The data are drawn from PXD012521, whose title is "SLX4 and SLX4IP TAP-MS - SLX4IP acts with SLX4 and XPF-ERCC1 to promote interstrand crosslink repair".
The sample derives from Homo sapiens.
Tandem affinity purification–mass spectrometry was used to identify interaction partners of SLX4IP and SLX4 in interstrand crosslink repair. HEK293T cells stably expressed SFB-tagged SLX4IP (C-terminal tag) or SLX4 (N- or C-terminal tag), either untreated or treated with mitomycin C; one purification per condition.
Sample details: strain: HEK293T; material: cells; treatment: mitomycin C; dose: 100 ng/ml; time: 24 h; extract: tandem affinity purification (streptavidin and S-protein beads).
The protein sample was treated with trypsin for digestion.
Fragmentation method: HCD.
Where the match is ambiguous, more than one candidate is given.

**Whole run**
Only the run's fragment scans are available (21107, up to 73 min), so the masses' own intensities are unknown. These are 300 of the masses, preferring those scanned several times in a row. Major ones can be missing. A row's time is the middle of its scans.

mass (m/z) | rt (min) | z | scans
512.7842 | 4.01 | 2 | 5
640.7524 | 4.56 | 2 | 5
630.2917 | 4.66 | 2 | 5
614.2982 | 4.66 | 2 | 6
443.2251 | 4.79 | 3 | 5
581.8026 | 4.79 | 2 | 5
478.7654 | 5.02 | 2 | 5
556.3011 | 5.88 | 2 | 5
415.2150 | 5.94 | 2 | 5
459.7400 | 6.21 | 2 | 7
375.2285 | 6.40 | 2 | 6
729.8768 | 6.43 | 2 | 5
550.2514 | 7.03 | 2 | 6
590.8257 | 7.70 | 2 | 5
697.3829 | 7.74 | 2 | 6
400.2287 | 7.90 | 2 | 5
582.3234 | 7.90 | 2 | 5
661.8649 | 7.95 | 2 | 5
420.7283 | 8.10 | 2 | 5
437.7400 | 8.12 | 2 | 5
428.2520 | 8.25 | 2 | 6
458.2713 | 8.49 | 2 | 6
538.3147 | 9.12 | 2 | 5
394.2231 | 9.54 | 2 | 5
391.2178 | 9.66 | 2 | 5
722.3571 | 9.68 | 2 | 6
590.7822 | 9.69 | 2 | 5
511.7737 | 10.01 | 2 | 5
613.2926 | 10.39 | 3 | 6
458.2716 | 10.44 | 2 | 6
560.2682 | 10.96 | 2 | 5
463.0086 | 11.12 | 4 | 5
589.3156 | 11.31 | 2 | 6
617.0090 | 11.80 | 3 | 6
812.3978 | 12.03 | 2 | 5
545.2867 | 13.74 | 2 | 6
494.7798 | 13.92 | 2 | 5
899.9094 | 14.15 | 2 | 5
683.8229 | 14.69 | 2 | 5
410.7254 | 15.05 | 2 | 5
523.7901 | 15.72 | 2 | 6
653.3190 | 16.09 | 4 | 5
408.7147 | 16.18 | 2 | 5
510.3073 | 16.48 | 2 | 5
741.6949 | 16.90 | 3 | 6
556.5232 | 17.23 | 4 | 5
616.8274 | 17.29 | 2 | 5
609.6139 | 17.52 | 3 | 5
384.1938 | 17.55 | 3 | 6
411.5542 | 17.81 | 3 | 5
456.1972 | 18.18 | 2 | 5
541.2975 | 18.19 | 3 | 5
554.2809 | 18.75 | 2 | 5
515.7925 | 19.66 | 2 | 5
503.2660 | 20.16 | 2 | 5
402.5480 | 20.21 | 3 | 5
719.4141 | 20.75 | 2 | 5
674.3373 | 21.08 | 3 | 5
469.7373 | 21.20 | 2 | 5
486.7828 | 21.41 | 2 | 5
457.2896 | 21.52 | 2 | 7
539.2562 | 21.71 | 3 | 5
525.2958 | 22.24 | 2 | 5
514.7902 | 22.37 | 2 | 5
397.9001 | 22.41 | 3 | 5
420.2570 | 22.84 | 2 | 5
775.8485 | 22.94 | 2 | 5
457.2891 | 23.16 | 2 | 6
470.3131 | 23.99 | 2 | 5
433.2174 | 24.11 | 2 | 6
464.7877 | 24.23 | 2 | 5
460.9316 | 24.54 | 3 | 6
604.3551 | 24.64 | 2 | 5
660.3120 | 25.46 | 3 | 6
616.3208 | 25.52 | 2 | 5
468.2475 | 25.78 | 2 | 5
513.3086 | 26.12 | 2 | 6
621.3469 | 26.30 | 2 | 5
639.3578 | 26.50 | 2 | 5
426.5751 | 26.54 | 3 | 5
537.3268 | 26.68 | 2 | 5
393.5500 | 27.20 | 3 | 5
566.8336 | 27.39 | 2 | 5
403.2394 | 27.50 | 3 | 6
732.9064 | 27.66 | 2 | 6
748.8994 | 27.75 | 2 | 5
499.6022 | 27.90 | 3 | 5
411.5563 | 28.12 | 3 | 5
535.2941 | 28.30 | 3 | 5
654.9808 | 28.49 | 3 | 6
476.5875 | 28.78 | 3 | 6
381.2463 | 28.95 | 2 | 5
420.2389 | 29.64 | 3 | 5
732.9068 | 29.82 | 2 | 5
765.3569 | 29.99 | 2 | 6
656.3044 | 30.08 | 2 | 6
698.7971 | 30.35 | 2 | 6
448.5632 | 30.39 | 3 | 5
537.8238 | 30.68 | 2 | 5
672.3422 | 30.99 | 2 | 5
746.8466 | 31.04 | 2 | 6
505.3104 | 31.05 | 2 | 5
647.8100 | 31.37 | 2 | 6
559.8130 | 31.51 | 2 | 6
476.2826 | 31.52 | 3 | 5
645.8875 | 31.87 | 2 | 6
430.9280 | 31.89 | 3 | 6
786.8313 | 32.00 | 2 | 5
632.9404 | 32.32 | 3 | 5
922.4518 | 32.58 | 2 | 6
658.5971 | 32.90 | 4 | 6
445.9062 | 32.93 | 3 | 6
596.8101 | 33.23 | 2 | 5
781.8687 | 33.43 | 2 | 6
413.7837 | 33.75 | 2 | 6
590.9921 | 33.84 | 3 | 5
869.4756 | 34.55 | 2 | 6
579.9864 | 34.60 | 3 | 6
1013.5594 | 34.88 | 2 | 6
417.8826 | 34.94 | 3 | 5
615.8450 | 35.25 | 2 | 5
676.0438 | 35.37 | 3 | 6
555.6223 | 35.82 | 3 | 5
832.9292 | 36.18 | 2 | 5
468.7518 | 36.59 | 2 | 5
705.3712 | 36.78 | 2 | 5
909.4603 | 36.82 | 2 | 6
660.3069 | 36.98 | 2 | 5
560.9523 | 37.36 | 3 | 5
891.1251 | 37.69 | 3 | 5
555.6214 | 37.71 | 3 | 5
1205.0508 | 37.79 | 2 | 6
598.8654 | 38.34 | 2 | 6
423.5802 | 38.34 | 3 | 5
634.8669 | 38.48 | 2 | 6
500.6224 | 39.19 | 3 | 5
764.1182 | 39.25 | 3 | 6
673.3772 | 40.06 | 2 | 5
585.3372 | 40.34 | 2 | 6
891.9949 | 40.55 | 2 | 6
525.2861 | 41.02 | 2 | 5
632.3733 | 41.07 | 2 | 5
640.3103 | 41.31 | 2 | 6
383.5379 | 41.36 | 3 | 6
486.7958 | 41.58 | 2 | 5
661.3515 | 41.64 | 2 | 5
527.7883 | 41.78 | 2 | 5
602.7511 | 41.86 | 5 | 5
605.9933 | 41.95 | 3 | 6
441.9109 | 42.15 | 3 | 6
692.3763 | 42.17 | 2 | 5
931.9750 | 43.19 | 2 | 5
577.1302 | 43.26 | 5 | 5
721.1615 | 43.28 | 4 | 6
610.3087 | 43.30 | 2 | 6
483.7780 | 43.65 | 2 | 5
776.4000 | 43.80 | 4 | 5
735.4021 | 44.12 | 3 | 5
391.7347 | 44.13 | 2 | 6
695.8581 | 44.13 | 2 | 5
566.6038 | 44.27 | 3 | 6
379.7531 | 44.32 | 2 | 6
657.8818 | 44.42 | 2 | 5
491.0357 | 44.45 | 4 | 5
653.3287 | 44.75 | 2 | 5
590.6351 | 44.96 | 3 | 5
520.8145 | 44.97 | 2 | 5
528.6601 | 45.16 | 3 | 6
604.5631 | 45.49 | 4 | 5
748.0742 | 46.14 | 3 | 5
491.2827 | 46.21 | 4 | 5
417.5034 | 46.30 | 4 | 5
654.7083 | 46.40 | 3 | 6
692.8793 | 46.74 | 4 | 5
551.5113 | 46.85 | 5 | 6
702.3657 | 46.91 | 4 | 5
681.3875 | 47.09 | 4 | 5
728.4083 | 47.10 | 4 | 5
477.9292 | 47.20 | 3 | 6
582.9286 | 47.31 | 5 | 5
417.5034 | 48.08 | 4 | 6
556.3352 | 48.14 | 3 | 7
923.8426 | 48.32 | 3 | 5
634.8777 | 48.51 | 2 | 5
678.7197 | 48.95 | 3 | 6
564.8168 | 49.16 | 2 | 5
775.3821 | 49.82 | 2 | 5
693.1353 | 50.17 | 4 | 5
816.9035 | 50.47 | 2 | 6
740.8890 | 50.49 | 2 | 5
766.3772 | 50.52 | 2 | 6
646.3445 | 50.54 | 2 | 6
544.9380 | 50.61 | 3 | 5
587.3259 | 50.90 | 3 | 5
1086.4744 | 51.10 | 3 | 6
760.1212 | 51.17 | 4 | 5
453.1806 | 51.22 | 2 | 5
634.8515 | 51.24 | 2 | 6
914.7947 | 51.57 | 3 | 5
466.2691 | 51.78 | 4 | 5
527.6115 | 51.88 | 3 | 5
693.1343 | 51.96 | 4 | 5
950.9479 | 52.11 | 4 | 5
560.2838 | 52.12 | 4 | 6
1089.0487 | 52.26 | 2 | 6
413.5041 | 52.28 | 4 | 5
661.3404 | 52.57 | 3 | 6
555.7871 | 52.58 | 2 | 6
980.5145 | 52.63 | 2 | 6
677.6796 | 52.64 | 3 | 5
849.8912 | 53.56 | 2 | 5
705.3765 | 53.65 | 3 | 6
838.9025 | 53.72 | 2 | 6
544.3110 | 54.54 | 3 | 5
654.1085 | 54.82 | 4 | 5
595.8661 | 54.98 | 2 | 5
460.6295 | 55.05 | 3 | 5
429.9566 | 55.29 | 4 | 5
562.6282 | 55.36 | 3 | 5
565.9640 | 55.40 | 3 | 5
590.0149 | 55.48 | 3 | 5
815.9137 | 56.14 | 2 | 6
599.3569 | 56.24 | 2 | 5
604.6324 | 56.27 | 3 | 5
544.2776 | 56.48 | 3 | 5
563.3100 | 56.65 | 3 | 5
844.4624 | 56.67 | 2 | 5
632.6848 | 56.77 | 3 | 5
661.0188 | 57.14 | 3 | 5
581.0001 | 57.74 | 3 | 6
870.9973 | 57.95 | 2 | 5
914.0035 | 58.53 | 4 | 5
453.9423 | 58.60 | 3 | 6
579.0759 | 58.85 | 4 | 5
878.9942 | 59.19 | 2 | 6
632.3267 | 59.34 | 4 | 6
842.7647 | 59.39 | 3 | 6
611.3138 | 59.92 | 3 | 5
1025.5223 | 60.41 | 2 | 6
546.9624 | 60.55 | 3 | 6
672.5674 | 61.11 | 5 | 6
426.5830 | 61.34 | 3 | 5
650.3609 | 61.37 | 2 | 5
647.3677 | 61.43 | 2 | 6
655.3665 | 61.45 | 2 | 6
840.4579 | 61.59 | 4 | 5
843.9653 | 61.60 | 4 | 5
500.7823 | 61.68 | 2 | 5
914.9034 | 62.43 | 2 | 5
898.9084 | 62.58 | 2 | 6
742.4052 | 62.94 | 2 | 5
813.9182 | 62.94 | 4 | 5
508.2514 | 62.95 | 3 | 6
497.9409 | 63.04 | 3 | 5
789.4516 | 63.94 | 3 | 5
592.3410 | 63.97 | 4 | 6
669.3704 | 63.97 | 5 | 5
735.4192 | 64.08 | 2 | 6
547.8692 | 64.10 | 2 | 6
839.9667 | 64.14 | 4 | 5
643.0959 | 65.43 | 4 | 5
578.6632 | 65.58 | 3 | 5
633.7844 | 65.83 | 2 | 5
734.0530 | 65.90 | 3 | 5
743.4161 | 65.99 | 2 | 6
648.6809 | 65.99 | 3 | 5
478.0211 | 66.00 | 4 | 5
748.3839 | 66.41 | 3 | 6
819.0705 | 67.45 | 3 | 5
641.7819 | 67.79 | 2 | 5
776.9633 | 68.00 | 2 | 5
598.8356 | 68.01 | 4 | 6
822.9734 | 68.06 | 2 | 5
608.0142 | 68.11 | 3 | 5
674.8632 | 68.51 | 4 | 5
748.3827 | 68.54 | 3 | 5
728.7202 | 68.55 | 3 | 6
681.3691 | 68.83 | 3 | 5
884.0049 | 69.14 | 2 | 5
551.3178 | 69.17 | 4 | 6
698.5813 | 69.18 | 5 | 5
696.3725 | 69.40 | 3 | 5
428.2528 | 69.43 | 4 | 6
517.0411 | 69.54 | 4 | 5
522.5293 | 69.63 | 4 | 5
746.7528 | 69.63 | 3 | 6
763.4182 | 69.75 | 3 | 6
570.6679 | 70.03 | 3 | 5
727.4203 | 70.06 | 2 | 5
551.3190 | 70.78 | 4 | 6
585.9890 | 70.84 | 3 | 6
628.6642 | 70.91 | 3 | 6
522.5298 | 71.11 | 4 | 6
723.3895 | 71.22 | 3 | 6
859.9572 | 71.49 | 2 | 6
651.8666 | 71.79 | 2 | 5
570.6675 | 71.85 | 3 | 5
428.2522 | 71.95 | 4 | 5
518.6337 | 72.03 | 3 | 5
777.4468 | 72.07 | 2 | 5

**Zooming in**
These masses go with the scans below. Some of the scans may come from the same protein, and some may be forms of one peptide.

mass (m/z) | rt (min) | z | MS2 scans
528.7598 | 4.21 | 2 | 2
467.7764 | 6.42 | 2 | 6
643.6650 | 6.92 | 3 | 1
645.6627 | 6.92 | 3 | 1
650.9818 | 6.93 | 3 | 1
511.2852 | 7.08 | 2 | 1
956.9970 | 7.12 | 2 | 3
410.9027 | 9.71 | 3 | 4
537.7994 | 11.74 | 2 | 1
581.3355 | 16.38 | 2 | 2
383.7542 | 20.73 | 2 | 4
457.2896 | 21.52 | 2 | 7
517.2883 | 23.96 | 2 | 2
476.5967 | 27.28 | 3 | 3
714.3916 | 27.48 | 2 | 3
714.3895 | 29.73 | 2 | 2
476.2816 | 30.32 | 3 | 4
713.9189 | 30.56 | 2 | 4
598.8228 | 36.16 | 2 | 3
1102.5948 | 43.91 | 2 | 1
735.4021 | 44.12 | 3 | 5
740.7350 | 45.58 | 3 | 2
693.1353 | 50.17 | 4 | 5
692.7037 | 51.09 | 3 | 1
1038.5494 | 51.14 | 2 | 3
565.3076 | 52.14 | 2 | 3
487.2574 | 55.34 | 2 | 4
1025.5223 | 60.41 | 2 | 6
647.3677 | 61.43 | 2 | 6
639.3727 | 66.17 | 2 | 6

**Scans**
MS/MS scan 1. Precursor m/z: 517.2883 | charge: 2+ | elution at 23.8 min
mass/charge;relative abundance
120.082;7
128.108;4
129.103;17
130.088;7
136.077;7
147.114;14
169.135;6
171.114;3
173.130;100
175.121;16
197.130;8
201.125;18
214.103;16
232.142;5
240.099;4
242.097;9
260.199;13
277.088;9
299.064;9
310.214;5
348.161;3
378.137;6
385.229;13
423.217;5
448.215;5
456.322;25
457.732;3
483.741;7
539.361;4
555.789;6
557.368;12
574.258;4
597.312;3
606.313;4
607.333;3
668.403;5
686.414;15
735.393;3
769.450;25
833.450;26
Candidate: SIM[Oxidation]ETPVLK, probability 0.99
Matched peaks: 129.10 [y1-H2O] | 130.09 [y1-NH3] | 147.11 [y1] | 169.14 [internal-PV-CO] | 173.13 [a2] | 197.13 [internal-PV] | 201.13 [b2] | 260.20 [y2] | 277.09 [internal-M[Oxidation]E] | 310.21 [internal-PVL] | 348.16 [b3] | 378.14 [internal-M[Oxidation]ET] | 456.32 [y4] | 539.36 [y5-H2O] | 557.37 [y5] | 668.40 [y6-H2O] | 686.41 [y6] | 769.45 [y7-CH4SO] | 833.45 [y7]

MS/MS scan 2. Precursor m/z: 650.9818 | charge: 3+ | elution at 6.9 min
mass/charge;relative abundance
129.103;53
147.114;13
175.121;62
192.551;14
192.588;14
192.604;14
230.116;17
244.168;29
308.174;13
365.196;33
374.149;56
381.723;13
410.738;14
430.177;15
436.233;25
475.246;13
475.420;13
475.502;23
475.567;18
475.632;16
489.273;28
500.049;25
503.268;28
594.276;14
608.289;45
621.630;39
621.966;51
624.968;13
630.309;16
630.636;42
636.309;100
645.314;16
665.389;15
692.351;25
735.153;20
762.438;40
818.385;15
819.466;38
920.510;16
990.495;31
Candidate: AGVHAQQEATTGPGAHRPK with a calcium ion in place of two protons (+37.947 Da) (unlocalised), probability 0.90
Matched peaks: 129.10 [y1-H2O] | 147.11 [y1] | 244.17 [y2] | 308.17 [internal-VHA] | 365.20 [b4] | 381.72 [y7++] | 430.18 [b8++] | 436.23 [b5] | 645.31 [precursor-NH3+++] | 665.39 [y6] | 692.35 [b7] | 762.44 [y7] | 819.47 [y8] | 920.51 [y9]

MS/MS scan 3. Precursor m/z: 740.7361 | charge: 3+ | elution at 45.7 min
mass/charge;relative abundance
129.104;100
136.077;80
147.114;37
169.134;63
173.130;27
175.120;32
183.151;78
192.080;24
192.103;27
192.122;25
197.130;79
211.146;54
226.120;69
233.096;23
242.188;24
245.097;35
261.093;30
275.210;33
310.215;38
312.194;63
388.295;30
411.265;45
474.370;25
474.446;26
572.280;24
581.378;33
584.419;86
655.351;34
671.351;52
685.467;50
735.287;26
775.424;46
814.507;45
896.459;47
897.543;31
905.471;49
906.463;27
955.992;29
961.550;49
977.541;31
Candidate: VPITPM[Dioxidation]PQYSIM[Oxidation]ETPVLKK, probability 0.85; alternatively something else, probability 0.15
Matched peaks: 129.10 [y1-H2O] | 136.08 [imm. Y] | 147.11 [y1] | 169.13 [a2] | 183.15 [internal-PI-CO] | 197.13 [b2] | 211.15 [internal-PI] | 226.12 [internal-PQ] | 233.10 [internal-PM[Dioxidation]-CO] | 242.19 [internal-LK] | 261.09 [internal-PM[Dioxidation]] | 275.21 [y2] | 310.22 [b3] | 312.19 [internal-PIT] | 388.30 [y3] | 411.27 [b4] | 572.28 [internal-PITPM[Dioxidation]] | 584.42 [y5] | 671.35 [b6] | 685.47 [y6] | 775.42 [y13++] | 814.51 [y7] | 896.46 [b8] | 897.54 [y8-CH4SO] | 905.47 [y15++] | 955.99 [y16++] | 961.55 [y8]

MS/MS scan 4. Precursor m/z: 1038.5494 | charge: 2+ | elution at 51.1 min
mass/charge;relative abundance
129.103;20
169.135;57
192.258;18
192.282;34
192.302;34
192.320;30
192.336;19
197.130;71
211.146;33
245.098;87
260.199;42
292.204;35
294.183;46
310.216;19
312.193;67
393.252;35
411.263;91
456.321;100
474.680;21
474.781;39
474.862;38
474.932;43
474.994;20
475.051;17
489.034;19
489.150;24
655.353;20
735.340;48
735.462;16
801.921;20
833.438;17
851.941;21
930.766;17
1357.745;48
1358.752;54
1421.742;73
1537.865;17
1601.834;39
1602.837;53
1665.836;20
Against scan 3, the neutral mass is about 144.10 Da lighter. Recurring here: that scan's b2, b3 and b4.
Candidate: VPITPM[Oxidation]PQYSIM[Oxidation]ETPVLK, probability 0.90
Matched peaks: 129.10 [y1-H2O] | 169.14 [a2] | 197.13 [b2] | 260.20 [y2] | 292.20 [b3-H2O] | 294.18 [internal-PIT-H2O] | 310.22 [b3] | 312.19 [internal-PIT] | 393.25 [b4-H2O] | 411.26 [b4] | 456.32 [y4] | 655.35 [b6] | 1357.75 [y12-CH4SO] | 1358.75 [y12-CH4SO iso1] | 1421.74 [y12] | 1601.83 [y14-CH4SO] | 1602.84 [y14-CH4SO iso1] | 1665.84 [y14]

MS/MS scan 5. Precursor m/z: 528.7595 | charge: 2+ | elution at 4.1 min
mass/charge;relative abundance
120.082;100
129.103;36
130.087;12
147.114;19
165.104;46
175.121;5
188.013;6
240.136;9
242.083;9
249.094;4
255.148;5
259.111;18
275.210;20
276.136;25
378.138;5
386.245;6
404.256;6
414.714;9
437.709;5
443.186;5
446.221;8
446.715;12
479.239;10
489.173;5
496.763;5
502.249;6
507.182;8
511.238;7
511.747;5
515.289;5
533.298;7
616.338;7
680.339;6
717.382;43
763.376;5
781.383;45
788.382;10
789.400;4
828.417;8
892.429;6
Candidate: FQTM[Oxidation]EEKK, probability 0.99
Matched peaks: 120.08 [imm. F] | 129.10 [y1-H2O] | 130.09 [y1-NH3] | 147.11 [y1] | 249.09 [internal-TM[Oxidation]] | 259.11 [b2-NH3] | 275.21 [y2] | 276.14 [b2] | 378.14 [internal-TM[Oxidation]E] | 386.25 [y3-H2O] | 404.26 [y3] | 446.22 [y7-H2O++] | 446.72 [y7-NH3++] | 496.76 [precursor-CH4SO++] | 507.18 [internal-TM[Oxidation]EE] | 515.29 [y4-H2O] | 533.30 [y4] | 616.34 [y5-CH4SO] | 680.34 [y5] | 717.38 [y6-CH4SO] | 763.38 [y6-H2O] | 781.38 [y6]

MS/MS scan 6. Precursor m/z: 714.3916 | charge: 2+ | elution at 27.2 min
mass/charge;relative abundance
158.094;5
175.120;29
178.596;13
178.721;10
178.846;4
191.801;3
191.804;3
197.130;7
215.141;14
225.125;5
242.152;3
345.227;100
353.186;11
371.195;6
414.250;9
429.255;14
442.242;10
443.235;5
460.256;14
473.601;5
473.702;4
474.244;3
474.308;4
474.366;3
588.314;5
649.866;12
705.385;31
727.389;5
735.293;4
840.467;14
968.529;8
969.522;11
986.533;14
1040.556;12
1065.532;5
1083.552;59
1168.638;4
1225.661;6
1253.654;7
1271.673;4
Candidate: ELQAELRQN[Deamidated]GLR, probability 0.99
Matched peaks: 158.09 [y1-NH3] | 175.12 [y1] | 215.14 [a2] | 225.13 [b2-H2O] | 242.15 [internal-LQ] | 345.23 [y3] | 353.19 [b3-H2O] | 371.20 [b3] | 429.26 [y7++] | 442.24 [y4-H2O] | 460.26 [y4] | 588.31 [y5] | 649.87 [y11++] | 705.39 [precursor-H2O++] | 727.39 [y6-NH3] | 840.47 [b7] | 968.53 [b8] | 969.52 [y8-NH3] | 1040.56 [y9-NH3] | 1065.53 [b9-H2O] | 1083.55 [b9] | 1225.66 [a11] | 1253.65 [b11]

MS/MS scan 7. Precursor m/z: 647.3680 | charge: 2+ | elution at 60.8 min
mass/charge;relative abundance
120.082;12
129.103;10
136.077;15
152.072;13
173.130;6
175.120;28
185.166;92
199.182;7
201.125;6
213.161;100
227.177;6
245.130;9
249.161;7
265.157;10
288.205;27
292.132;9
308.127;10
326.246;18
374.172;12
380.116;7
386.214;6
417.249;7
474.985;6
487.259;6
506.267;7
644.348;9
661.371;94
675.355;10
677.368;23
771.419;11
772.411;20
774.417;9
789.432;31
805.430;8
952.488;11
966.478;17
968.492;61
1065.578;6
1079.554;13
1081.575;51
Candidate: no peptide assigned

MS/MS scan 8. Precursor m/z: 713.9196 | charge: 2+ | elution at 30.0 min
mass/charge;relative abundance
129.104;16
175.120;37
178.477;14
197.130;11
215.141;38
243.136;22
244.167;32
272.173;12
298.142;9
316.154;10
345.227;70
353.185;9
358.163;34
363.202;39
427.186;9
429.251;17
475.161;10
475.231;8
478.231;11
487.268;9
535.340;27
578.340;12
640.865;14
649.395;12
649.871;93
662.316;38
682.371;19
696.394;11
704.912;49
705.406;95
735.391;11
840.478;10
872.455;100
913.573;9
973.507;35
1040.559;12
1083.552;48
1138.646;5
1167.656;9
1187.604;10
Candidate: ELDRFGVRPLPK, probability 0.99
Matched peaks: 129.10 [y1-H2O] | 215.14 [a2] | 243.14 [b2] | 244.17 [y2] | 358.16 [b3] | 487.27 [b8++] | 535.34 [y9++] | 640.87 [b11++] | 649.40 [y11++] | 704.91 [precursor-H2O++] | 705.41 [precursor-NH3++] | 913.57 [y8]

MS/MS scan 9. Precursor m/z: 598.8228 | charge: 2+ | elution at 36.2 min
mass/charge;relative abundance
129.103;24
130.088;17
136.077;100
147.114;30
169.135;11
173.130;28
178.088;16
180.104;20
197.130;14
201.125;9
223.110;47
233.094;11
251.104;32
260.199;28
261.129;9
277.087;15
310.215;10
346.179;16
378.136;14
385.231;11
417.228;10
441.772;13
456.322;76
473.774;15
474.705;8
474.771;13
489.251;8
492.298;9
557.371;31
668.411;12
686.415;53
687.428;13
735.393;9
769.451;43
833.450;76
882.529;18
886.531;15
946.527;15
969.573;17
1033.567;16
Against scan 1, the neutral mass is about 163.07 Da heavier. Recurring here: that scan's y1, y2, y4, y5, y6 and y7.
Candidate: YSIM[Oxidation]ETPVLK, probability 0.99
Matched peaks: 129.10 [y1-H2O] | 130.09 [y1-NH3] | 136.08 [imm. Y] | 147.11 [y1] | 169.14 [internal-PV-CO] | 173.13 [internal-SI-CO] | 197.13 [internal-PV] | 201.13 [internal-SI] | 223.11 [a2] | 233.09 [b2-H2O] | 251.10 [b2] | 260.20 [y2] | 261.13 [internal-IM[Oxidation]] | 277.09 [internal-M[Oxidation]E] | 310.22 [internal-PVL] | 346.18 [b3-H2O] | 378.14 [internal-M[Oxidation]ET] | 385.23 [y7-CH4SO++] | 417.23 [y7++] | 441.77 [y8-CH4SO++] | 456.32 [y4] | 473.77 [y8++] | 557.37 [y5] | 686.42 [y6] | 769.45 [y7-CH4SO] | 833.45 [y7] | 946.53 [y8] | 969.57 [y9-CH4SO] | 1033.57 [y9]

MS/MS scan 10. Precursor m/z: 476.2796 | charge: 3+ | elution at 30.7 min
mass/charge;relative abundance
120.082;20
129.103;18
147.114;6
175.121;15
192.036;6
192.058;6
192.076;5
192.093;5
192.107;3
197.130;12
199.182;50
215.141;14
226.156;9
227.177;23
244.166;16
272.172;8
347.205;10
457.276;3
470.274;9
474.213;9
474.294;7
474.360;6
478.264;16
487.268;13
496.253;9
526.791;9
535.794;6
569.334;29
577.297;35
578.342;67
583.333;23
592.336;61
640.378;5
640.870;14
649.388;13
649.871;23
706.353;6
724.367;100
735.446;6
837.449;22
Same neutral mass as scan 8, in a different charge state. Recurring here: scan 8's b8++, b11++, y2 and y11++.
Candidate: ELDRFGVRPLPK, probability 0.99
Matched peaks: 120.08 [imm. F] | 129.10 [y1-H2O] | 147.11 [y1] | 215.14 [a2] | 226.16 [y2-H2O] | 244.17 [y2] | 470.27 [precursor-H2O+++] | 478.26 [b8-H2O++] | 487.27 [b8++] | 496.25 [b4-H2O] | 526.79 [b9-H2O++] | 535.79 [b9++] | 583.33 [b10-H2O++] | 592.34 [b10++] | 640.87 [b11++] | 649.39 [y11++]

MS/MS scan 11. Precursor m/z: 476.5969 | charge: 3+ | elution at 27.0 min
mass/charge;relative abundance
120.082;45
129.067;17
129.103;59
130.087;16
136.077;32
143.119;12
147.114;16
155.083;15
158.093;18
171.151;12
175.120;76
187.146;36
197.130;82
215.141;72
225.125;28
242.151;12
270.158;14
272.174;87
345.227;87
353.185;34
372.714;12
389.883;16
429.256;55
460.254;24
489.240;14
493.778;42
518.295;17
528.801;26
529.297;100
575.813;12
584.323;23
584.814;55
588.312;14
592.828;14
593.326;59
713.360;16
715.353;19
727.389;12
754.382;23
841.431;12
The same neutral mass as scan 6, at another charge and at about the same time. The peaks in common include that scan's y1, y3, y4, y5 and y7++.
Candidate: ELQAELRQN[Deamidated]GLR, probability 0.99
Matched peaks: 158.09 [y1-NH3] | 175.12 [y1] | 215.14 [a2] | 225.13 [b2-H2O] | 242.15 [internal-LQ] | 345.23 [y3] | 353.19 [b3-H2O] | 372.71 [y6++] | 429.26 [y7++] | 460.25 [y4] | 493.78 [y8++] | 529.30 [y9++] | 584.32 [y10-H2O++] | 584.81 [y10-NH3++] | 588.31 [y5] | 593.33 [y10++] | 727.39 [y6-NH3]

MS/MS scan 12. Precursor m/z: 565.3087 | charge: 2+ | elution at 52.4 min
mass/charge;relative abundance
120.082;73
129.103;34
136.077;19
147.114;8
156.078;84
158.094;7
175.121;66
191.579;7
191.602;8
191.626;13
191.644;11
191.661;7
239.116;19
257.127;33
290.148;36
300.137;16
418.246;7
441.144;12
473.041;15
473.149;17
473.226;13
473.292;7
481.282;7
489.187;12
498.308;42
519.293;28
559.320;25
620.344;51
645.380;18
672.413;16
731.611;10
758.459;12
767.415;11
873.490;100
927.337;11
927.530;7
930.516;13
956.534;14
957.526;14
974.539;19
Candidate: RLLDFLDTH, probability 0.99
Matched peaks: 120.08 [imm. F] | 156.08 [y1] | 239.12 [y2-H2O] | 257.13 [y2] | 481.28 [b4-NH3] | 498.31 [b4] | 645.38 [b5] | 758.46 [b6] | 873.49 [b7] | 956.53 [b8-H2O] | 974.54 [b8]

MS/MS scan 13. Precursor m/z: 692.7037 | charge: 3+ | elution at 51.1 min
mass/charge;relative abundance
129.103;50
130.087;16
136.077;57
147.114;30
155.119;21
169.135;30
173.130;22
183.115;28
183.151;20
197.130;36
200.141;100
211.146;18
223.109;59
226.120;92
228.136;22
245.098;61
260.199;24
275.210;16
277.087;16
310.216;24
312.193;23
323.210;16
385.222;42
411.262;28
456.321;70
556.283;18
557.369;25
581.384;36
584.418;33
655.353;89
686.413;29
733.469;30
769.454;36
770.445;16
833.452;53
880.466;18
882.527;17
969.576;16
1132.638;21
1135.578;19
Same neutral mass as scan 4, at another charge and at about the same time. The peaks in common include that scan's b2, b3, b4, b6, y2 and y4.
Candidate: VPITPM[Oxidation]PQYSIM[Oxidation]ETPVLK, probability 0.99
Matched peaks: 129.10 [y1-H2O] | 130.09 [y1-NH3] | 136.08 [imm. Y] | 147.11 [y1] | 169.14 [a2] | 197.13 [b2] | 260.20 [y2] | 310.22 [b3] | 312.19 [internal-PIT] | 411.26 [b4] | 456.32 [y4] | 556.28 [internal-PITPM[Oxidation]] | 557.37 [y5] | 655.35 [b6] | 686.41 [y6] | 769.45 [y7-CH4SO] | 833.45 [y7] | 880.47 [b8] | 1132.64 [y10-CH4SO]

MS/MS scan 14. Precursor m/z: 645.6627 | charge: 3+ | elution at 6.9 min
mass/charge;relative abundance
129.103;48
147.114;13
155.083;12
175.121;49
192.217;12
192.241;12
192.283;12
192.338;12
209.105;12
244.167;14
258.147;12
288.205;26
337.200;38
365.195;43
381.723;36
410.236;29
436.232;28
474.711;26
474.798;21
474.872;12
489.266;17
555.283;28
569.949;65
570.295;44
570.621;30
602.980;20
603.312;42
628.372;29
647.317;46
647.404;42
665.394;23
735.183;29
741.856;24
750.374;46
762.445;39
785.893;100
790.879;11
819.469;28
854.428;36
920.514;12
Relative to scan 2, the neutral mass is about 15.96 Da lighter. Shared peaks include scan 2's b5, y1, y2, y6, y7, y7++, y8 and y9.
Candidate: AGVHAQQEATTGPGAHRPK with a sodium ion in place of a proton (+21.982 Da) (unlocalised), probability 0.90
Matched peaks: 129.10 [y1-H2O] | 147.11 [y1] | 244.17 [y2] | 337.20 [a4] | 365.20 [b4] | 381.72 [y7++] | 410.24 [y8++] | 436.23 [b5] | 569.95 [y16+++] | 665.39 [y6] | 741.86 [y14-NH3++] | 750.37 [y14++] | 762.45 [y7] | 785.89 [y15++] | 819.47 [y8] | 854.43 [y16++] | 920.51 [y9]

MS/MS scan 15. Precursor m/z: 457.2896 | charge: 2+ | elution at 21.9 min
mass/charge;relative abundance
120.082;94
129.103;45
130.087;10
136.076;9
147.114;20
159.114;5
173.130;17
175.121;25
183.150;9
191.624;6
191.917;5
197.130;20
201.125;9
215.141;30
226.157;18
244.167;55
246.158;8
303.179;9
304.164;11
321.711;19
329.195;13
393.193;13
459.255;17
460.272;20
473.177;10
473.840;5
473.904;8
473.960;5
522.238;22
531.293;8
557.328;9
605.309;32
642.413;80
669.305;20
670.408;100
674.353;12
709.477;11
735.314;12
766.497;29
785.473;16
Candidate: FGVRPLPK, probability 0.99
Matched peaks: 120.08 [imm. F] | 129.10 [y1-H2O] | 130.09 [y1-NH3] | 147.11 [y1] | 226.16 [y2-H2O] | 244.17 [y2] | 304.16 [b3] | 460.27 [b4] | 557.33 [b5] | 642.41 [a6] | 670.41 [b6] | 709.48 [y6] | 766.50 [y7]

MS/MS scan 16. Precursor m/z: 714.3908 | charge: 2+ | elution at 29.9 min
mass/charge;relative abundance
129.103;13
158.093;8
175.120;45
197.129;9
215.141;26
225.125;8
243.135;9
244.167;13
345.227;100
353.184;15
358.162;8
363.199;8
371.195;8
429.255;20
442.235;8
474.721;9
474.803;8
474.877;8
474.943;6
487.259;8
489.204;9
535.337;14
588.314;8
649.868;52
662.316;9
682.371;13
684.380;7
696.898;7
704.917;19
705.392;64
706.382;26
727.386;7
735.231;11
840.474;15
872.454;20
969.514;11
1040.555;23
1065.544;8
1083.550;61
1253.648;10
Same precursor as scan 6, but 3 min later. Shared peaks include that scan's b3, b9, b11, y1, y3, y5, y7++ and y11++.
Candidate: ELQAELRQN[Deamidated]GLR, probability 0.99
Matched peaks: 158.09 [y1-NH3] | 175.12 [y1] | 215.14 [a2] | 225.13 [b2-H2O] | 243.14 [b2] | 345.23 [y3] | 353.18 [b3-H2O] | 371.20 [b3] | 429.26 [y7++] | 442.24 [b4] | 588.31 [y5] | 649.87 [y11++] | 727.39 [y6-NH3] | 969.51 [y8-NH3] | 1040.56 [y9-NH3] | 1065.54 [b9-H2O] | 1083.55 [b9] | 1253.65 [b11]

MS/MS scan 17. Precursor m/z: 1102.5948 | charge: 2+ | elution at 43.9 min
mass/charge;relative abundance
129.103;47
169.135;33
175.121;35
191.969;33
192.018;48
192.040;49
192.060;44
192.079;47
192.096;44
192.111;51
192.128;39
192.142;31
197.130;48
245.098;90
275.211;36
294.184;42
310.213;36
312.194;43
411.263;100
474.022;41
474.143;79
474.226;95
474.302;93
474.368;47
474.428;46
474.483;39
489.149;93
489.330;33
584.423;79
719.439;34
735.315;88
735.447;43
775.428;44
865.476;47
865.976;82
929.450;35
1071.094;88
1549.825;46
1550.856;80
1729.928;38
Against scan 3, the neutral mass is about 16.01 Da lighter. Recurring here: that scan's b2, b3, b4, y2, y5 and y13++.
Candidate: VPITPM[Oxidation]PQYSIM[Oxidation]ETPVLKK, probability 0.90
Matched peaks: 129.10 [y1-H2O] | 169.14 [a2] | 197.13 [b2] | 275.21 [y2] | 310.21 [b3] | 411.26 [b4] | 584.42 [y5] | 775.43 [y13++] | 1549.83 [y13] | 1729.93 [y15-CH4SO]

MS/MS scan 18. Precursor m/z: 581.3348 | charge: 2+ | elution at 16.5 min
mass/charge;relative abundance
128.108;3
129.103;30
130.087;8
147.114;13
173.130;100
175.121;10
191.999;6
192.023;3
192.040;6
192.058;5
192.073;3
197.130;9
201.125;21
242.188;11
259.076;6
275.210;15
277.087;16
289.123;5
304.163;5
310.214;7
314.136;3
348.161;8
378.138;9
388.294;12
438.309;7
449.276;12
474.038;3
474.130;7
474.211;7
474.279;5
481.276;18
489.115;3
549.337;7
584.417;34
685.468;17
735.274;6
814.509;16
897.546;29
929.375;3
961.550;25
Relative to scan 1, the neutral mass is about 128.09 Da heavier. The peaks in common include that scan's b2, b3 and y1. Moved by the same mass: scan 1's y2 to 388.29 (y3 here), y4 to 584.42 (y5 here), y5 to 685.47 (y6 here), y6 to 814.51 (y7 here), y7 to 961.55 (y8 here).
Candidate: SIM[Oxidation]ETPVLKK, probability 0.99
Matched peaks: 129.10 [y1-H2O] | 130.09 [y1-NH3] | 147.11 [y1] | 173.13 [a2] | 197.13 [internal-PV] | 201.13 [b2] | 242.19 [internal-LK] | 259.08 [internal-M[Oxidation]E-H2O] | 275.21 [y2] | 277.09 [internal-M[Oxidation]E] | 310.21 [internal-PVL] | 348.16 [b3] | 378.14 [internal-M[Oxidation]ET] | 388.29 [y3] | 438.31 [internal-PVLK] | 449.28 [y8-CH4SO++] | 481.28 [y8++] | 549.34 [precursor-CH4SO++] | 584.42 [y5] | 685.47 [y6] | 814.51 [y7] | 897.55 [y8-CH4SO] | 961.55 [y8]

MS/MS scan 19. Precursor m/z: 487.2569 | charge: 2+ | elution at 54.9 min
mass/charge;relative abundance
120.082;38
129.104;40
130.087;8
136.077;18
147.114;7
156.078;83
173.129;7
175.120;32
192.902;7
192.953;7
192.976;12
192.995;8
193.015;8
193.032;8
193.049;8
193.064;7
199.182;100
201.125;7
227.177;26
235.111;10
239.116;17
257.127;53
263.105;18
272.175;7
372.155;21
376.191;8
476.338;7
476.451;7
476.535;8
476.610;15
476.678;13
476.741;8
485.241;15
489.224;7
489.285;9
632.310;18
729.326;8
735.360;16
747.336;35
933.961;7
Candidate: LLDFLDTH, probability 0.99
Matched peaks: 120.08 [imm. F] | 156.08 [y1] | 199.18 [a2] | 227.18 [b2] | 235.11 [internal-DF-CO] | 239.12 [y2-H2O] | 257.13 [y2] | 263.11 [internal-DF] | 372.16 [y3] | 376.19 [internal-LDF] | 485.24 [y4] | 632.31 [y5] | 729.33 [y6-H2O] | 747.34 [y6]

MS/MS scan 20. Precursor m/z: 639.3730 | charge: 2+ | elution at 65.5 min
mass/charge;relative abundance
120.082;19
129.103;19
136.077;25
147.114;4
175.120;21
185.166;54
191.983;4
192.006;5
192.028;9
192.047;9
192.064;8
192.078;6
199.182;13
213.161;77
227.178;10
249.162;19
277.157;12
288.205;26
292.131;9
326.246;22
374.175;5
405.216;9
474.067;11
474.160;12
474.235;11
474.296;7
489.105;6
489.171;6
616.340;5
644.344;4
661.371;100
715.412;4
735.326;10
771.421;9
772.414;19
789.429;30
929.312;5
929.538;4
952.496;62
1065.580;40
Candidate: VLLYQPFELR, probability 0.99
Matched peaks: 120.08 [imm. F] | 136.08 [imm. Y] | 175.12 [y1] | 185.17 [a2] | 199.18 [internal-LL-CO] | 213.16 [b2] | 227.18 [internal-LL] | 249.16 [internal-LY-CO] | 277.16 [internal-LY] | 288.21 [y2] | 292.13 [internal-YQ] | 326.25 [b3] | 374.18 [internal-PFE] | 405.22 [internal-LYQ] | 644.34 [y5-NH3] | 661.37 [y5] | 771.42 [y6-H2O] | 789.43 [y6] | 952.50 [y7] | 1065.58 [y8]

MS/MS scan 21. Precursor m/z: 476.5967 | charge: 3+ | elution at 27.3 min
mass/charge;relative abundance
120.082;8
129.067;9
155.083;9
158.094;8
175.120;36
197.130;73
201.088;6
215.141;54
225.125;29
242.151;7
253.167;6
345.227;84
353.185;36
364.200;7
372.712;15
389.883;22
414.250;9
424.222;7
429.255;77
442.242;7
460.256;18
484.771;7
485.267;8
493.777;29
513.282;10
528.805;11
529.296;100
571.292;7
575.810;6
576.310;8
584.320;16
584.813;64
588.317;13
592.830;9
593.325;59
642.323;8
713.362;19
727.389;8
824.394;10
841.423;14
Same neutral mass as scan 6, in a different charge state and at about the same time. The peaks in common include scan 6's y1, y3, y4, y5 and y7++.
Candidate: ELQAELRQN[Deamidated]GLR, probability 0.99
Matched peaks: 158.09 [y1-NH3] | 175.12 [y1] | 201.09 [internal-AE] | 215.14 [a2] | 225.13 [b2-H2O] | 242.15 [internal-LQ] | 345.23 [y3] | 353.19 [b3-H2O] | 364.20 [y6-NH3++] | 372.71 [y6++] | 424.22 [b4-H2O] | 429.26 [y7++] | 442.24 [y4-H2O] | 460.26 [y4] | 484.77 [b8++] | 485.27 [y8-NH3++] | 493.78 [y8++] | 513.28 [internal-LRQN[Deamidated]] | 529.30 [y9++] | 571.29 [y5-NH3] | 584.32 [y10-H2O++] | 584.81 [y10-NH3++] | 588.32 [y5] | 593.33 [y10++] | 727.39 [y6-NH3]

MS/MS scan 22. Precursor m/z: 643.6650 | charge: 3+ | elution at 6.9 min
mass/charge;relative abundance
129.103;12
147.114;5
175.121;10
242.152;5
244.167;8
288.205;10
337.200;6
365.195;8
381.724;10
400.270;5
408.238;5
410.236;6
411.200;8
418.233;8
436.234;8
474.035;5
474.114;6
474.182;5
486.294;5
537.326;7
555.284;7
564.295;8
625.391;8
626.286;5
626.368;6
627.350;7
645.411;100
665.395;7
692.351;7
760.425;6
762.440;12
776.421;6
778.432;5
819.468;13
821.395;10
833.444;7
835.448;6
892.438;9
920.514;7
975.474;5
Candidate: no reliable match

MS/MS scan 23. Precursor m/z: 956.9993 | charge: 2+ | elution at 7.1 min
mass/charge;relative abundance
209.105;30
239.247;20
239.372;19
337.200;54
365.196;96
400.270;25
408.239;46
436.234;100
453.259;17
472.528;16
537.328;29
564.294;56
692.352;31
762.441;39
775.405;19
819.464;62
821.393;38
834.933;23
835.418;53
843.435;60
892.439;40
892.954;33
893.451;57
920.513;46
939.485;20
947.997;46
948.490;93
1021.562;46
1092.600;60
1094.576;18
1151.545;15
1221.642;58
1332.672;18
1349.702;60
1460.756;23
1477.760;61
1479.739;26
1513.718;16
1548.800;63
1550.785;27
Against scan 14, this peptide measures about 21.98 Da lighter. Shared peaks include that scan's b4, b5, y7, y8 and y9. Moved by the same mass, divided by the ion's charge: scan 14's y16++ to 843.44.
Candidate: AGVHAQQEATTGPGAHRPK, probability 0.99
Matched peaks: 209.11 [internal-HA] | 337.20 [a4] | 365.20 [b4] | 400.27 [y3] | 408.24 [a5] | 436.23 [b5] | 537.33 [y4] | 564.29 [b6] | 692.35 [b7] | 762.44 [y7] | 819.46 [y8] | 821.39 [b8] | 835.42 [b17++] | 843.44 [y16++] | 892.44 [b9] | 920.51 [y9] | 948.00 [precursor-H2O++] | 948.49 [precursor-NH3++] | 1021.56 [y10] | 1092.60 [y11] | 1151.55 [b12] | 1221.64 [y12] | 1332.67 [y13-NH3] | 1349.70 [y13] | 1477.76 [y14] | 1513.72 [b16] | 1548.80 [y15]

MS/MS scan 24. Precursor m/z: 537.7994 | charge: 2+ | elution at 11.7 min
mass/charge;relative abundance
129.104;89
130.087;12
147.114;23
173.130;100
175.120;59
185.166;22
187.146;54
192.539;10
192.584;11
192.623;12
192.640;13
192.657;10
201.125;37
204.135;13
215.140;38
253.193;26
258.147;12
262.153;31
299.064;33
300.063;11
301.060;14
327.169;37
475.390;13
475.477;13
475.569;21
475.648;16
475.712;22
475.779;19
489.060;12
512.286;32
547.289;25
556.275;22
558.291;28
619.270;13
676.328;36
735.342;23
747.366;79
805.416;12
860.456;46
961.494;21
Candidate: LTIAEERDK, probability 0.99
Matched peaks: 129.10 [y1-H2O] | 130.09 [y1-NH3] | 147.11 [y1] | 187.15 [a2] | 215.14 [b2] | 547.29 [y4] | 676.33 [y5] | 747.37 [y6] | 860.46 [y7] | 961.49 [y8]

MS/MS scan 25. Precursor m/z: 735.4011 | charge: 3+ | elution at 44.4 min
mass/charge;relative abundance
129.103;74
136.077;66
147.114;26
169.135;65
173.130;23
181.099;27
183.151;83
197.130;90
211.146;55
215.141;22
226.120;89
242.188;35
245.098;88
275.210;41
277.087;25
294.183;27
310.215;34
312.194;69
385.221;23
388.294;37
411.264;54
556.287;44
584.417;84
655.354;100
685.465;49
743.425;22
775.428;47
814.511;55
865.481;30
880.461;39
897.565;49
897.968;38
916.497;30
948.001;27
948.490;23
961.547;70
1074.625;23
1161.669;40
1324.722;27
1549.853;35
Same neutral mass as scan 17, in a different charge state and at about the same time. Recurring here: that scan's b2, b3, b4, y2, y5, y13 and y13++.
Candidate: VPITPM[Oxidation]PQYSIM[Oxidation]ETPVLKK, probability 0.99
Matched peaks: 129.10 [y1-H2O] | 136.08 [imm. Y] | 147.11 [y1] | 169.14 [a2] | 183.15 [internal-PI-CO] | 197.13 [b2] | 211.15 [internal-PI] | 215.14 [internal-IT] | 226.12 [internal-PQ] | 242.19 [internal-LK] | 245.10 [internal-PM[Oxidation]] | 275.21 [y2] | 277.09 [internal-M[Oxidation]E] | 294.18 [internal-PIT-H2O] | 310.22 [b3] | 312.19 [internal-PIT] | 388.29 [y3] | 411.26 [b4] | 556.29 [internal-PITPM[Oxidation]] | 584.42 [y5] | 655.35 [b6] | 685.47 [y6] | 743.43 [y13-CH4SO++] | 775.43 [y13++] | 814.51 [y7] | 880.46 [b8] | 948.00 [y16++] | 961.55 [y8] | 1074.63 [y9] | 1161.67 [y10] | 1324.72 [y11] | 1549.85 [y13]

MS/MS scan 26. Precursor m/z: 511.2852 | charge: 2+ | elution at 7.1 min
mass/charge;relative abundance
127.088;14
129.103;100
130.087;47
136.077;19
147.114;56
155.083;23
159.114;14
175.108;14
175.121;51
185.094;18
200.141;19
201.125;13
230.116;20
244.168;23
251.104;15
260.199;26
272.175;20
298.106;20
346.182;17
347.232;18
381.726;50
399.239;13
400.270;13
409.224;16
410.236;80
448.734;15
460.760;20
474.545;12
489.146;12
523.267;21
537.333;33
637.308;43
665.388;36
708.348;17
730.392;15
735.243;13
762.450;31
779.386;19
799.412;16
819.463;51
Compared with scan 23, the neutral mass is about 891.43 Da lighter. Shared peaks include that scan's y3, y4, y7 and y8.
Candidate: TTGPGAHRPK, probability 0.99
Matched peaks: 127.09 [internal-GP-CO] | 129.10 [y1-H2O] | 130.09 [y1-NH3] | 147.11 [y1] | 155.08 [internal-GP] | 175.11 [a2] | 185.09 [b2-H2O] | 244.17 [y2] | 381.73 [y7++] | 400.27 [y3] | 410.24 [y8++] | 460.76 [y9++] | 537.33 [y4] | 665.39 [y6] | 762.45 [y7] | 819.46 [y8]

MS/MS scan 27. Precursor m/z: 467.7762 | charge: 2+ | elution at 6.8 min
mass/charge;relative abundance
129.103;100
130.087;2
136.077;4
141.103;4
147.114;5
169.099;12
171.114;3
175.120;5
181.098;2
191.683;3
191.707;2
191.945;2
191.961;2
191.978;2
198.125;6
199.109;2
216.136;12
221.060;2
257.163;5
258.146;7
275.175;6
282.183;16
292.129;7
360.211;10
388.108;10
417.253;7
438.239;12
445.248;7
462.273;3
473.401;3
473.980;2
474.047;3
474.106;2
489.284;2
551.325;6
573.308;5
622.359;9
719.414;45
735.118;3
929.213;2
Candidate: SKPALYQK, probability 0.99
Matched peaks: 129.10 [y1-H2O] | 130.09 [y1-NH3] | 136.08 [imm. Y] | 147.11 [y1] | 198.13 [b2-H2O] | 199.11 [b2-NH3] | 216.14 [b2] | 257.16 [y2-H2O] | 258.15 [y2-NH3] | 275.18 [y2] | 282.18 [internal-PAL] | 360.21 [y6++] | 438.24 [y3] | 445.25 [internal-PALY] | 551.33 [y4] | 573.31 [internal-PALYQ] | 622.36 [y5] | 719.41 [y6]

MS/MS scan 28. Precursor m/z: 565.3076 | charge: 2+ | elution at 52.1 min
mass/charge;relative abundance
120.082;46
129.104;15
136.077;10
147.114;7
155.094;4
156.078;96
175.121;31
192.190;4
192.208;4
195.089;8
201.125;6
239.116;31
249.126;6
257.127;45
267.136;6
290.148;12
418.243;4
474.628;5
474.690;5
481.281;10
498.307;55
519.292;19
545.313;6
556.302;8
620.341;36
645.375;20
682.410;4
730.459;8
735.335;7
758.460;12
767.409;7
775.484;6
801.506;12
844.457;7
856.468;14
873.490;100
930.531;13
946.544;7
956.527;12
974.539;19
The same precursor as scan 12 and at about the same time. The peaks in common include scan 12's b4, b5, b6, b7, b8, y1 and y2.
Candidate: RLLDFLDTH, probability 0.99
Matched peaks: 120.08 [imm. F] | 156.08 [y1] | 239.12 [y2-H2O] | 257.13 [y2] | 481.28 [b4-NH3] | 498.31 [b4] | 556.30 [precursor-H2O++] | 645.38 [b5] | 758.46 [b6] | 856.47 [b7-NH3] | 873.49 [b7] | 946.54 [a8] | 956.53 [b8-H2O] | 974.54 [b8]

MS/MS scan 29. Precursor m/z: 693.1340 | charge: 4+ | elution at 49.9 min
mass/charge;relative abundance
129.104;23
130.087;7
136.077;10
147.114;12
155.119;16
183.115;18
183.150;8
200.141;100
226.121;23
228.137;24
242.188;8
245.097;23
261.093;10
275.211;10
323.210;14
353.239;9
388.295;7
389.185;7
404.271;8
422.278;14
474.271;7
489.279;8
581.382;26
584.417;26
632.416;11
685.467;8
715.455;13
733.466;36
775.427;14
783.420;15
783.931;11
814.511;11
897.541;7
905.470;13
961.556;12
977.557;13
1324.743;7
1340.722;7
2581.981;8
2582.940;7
Compared with scan 3, this peptide measures about 549.32 Da heavier. Shared peaks include scan 3's y2, y3, y5, y6, y7, y8, y13++ and y15++.
Candidate: NLPPKVPITPM[Dioxidation]PQYSIM[Oxidation]ETPVLKK, probability 0.85; alternatively something else, probability 0.15
Matched peaks: 129.10 [y1-H2O] | 130.09 [y1-NH3] | 136.08 [imm. Y] | 147.11 [y1] | 200.14 [a2] | 226.12 [internal-PQ] | 228.14 [b2] | 242.19 [internal-LK] | 261.09 [internal-PM[Dioxidation]] | 275.21 [y2] | 323.21 [internal-PPK] | 388.30 [y3] | 389.19 [internal-PQY] | 422.28 [internal-PPKV] | 584.42 [y5] | 632.42 [internal-PPKVPI] | 685.47 [y6] | 775.43 [y13++] | 814.51 [y7] | 905.47 [y15++] | 961.56 [y8] | 1324.74 [y11]

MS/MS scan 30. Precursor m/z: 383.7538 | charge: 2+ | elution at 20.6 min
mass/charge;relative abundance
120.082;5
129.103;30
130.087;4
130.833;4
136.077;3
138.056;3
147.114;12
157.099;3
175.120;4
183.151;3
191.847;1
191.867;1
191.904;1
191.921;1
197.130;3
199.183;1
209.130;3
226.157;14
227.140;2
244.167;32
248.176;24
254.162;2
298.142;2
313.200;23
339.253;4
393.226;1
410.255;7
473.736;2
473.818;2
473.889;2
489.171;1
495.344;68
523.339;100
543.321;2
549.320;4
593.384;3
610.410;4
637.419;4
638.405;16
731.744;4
Compared with scan 15, the neutral mass is about 147.07 Da lighter. Shared peaks include scan 15's y1 and y2. Moved by the same mass: that scan's b4 to 313.20 (b3 here), b5 to 410.26 (b4 here), b6 to 523.34 (b5 here).
Candidate: GVRPLPK, probability 0.98
Matched peaks: 129.10 [a2] | 130.09 [y1-NH3] | 147.11 [y1] | 157.10 [b2] | 226.16 [y2-H2O] | 227.14 [y2-NH3] | 244.17 [y2] | 254.16 [internal-RP] | 313.20 [b3] | 393.23 [b4-NH3] | 410.26 [b4] | 495.34 [a5] | 523.34 [b5] | 593.38 [y5-NH3] | 610.41 [y5]

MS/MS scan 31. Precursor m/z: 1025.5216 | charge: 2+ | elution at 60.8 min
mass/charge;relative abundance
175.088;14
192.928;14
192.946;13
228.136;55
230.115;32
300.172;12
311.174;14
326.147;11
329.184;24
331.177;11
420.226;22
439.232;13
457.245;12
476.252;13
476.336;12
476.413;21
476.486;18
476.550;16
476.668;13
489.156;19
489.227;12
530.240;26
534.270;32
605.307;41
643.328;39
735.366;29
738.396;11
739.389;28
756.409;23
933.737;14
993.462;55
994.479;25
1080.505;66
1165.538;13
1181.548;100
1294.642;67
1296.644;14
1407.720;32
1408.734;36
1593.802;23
Candidate: unidentified

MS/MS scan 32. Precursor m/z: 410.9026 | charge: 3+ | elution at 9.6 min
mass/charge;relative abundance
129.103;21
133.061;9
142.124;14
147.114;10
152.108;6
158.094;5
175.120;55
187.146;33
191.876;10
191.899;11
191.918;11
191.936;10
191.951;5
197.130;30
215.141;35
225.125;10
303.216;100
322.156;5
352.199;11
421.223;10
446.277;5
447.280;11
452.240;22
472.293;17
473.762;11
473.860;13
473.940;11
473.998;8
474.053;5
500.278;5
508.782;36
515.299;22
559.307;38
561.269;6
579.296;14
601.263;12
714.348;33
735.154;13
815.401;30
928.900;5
Candidate: LTIAEERDKR, probability 0.99
Matched peaks: 158.09 [y1-NH3] | 175.12 [y1] | 187.15 [a2] | 197.13 [b2-H2O] | 215.14 [b2] | 303.22 [y2] | 352.20 [y5++] | 452.24 [y7++] | 508.78 [y8++] | 559.31 [y9++] | 815.40 [y6-NH3]

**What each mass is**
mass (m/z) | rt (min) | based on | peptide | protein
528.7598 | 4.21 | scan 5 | FQTM[Oxidation]EEKK | RPL3
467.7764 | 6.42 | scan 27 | SKPALYQK | SLX4
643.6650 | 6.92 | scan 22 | unknown | -
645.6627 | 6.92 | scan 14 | AGVHAQQEATTGPGAHRPK with a sodium ion in place of a proton (+21.982 Da) (unlocalised) | SLX4
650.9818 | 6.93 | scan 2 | AGVHAQQEATTGPGAHRPK and a calcium ion in place of two protons (+37.947 Da), position not fixed by the fragments | SLX4
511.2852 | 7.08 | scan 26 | TTGPGAHRPK | SLX4
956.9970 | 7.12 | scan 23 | AGVHAQQEATTGPGAHRPK | SLX4
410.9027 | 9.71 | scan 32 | LTIAEERDKR | RPS4X (or a close relative)
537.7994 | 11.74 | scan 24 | LTIAEERDK | RPS4X (or a close relative)
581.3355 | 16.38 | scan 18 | SIM[Oxidation]ETPVLKK | SLX4
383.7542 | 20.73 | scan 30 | GVRPLPK | SLX4
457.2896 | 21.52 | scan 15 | FGVRPLPK | SLX4
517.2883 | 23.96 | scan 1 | SIM[Oxidation]ETPVLK | SLX4
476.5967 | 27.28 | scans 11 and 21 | ELQAELRQN[Deamidated]GLR | SLX4
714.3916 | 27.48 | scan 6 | ELQAELRQN[Deamidated]GLR | SLX4
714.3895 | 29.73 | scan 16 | ELQAELRQN[Deamidated]GLR | SLX4
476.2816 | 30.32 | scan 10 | ELDRFGVRPLPK | SLX4
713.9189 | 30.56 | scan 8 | ELDRFGVRPLPK | SLX4
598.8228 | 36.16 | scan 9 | YSIM[Oxidation]ETPVLK | SLX4
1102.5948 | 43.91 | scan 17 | VPITPM[Oxidation]PQYSIM[Oxidation]ETPVLKK | SLX4
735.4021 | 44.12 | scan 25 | VPITPM[Oxidation]PQYSIM[Oxidation]ETPVLKK | SLX4
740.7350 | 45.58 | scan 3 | VPITPM[Dioxidation]PQYSIM[Oxidation]ETPVLKK | SLX4
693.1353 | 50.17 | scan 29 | NLPPKVPITPM[Dioxidation]PQYSIM[Oxidation]ETPVLKK | SLX4
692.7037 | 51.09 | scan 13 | VPITPM[Oxidation]PQYSIM[Oxidation]ETPVLK | SLX4
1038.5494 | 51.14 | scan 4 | VPITPM[Oxidation]PQYSIM[Oxidation]ETPVLK | SLX4
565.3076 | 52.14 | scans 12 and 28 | RLLDFLDTH | SLX4
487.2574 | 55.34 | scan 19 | LLDFLDTH | SLX4
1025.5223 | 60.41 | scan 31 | unknown | -
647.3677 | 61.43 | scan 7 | unknown | -
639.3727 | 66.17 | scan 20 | VLLYQPFELR | SLX4

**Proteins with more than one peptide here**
- Scans 1, 2, 3, 4, 6, 8, 9, 10, 11, 12, 13, 14, 15, 16, 17, 18, 19, 20, 21, 23, 25, 26, 27, 28, 29 and 30: 16 peptides of Structure-specific endonuclease subunit SLX4 (SLX4, Q8IY92). These scans cover residues 1553-1588, 1639-1657, 1762-1791 and 1796-1804 of its 1834 residues.
- Scans 24 and 32: 2 peptides of Small ribosomal subunit protein eS4, X isoform (RPS4X, P62701). These scans cover residues 246-255 of its 263 residues. Each could also come from a close relative.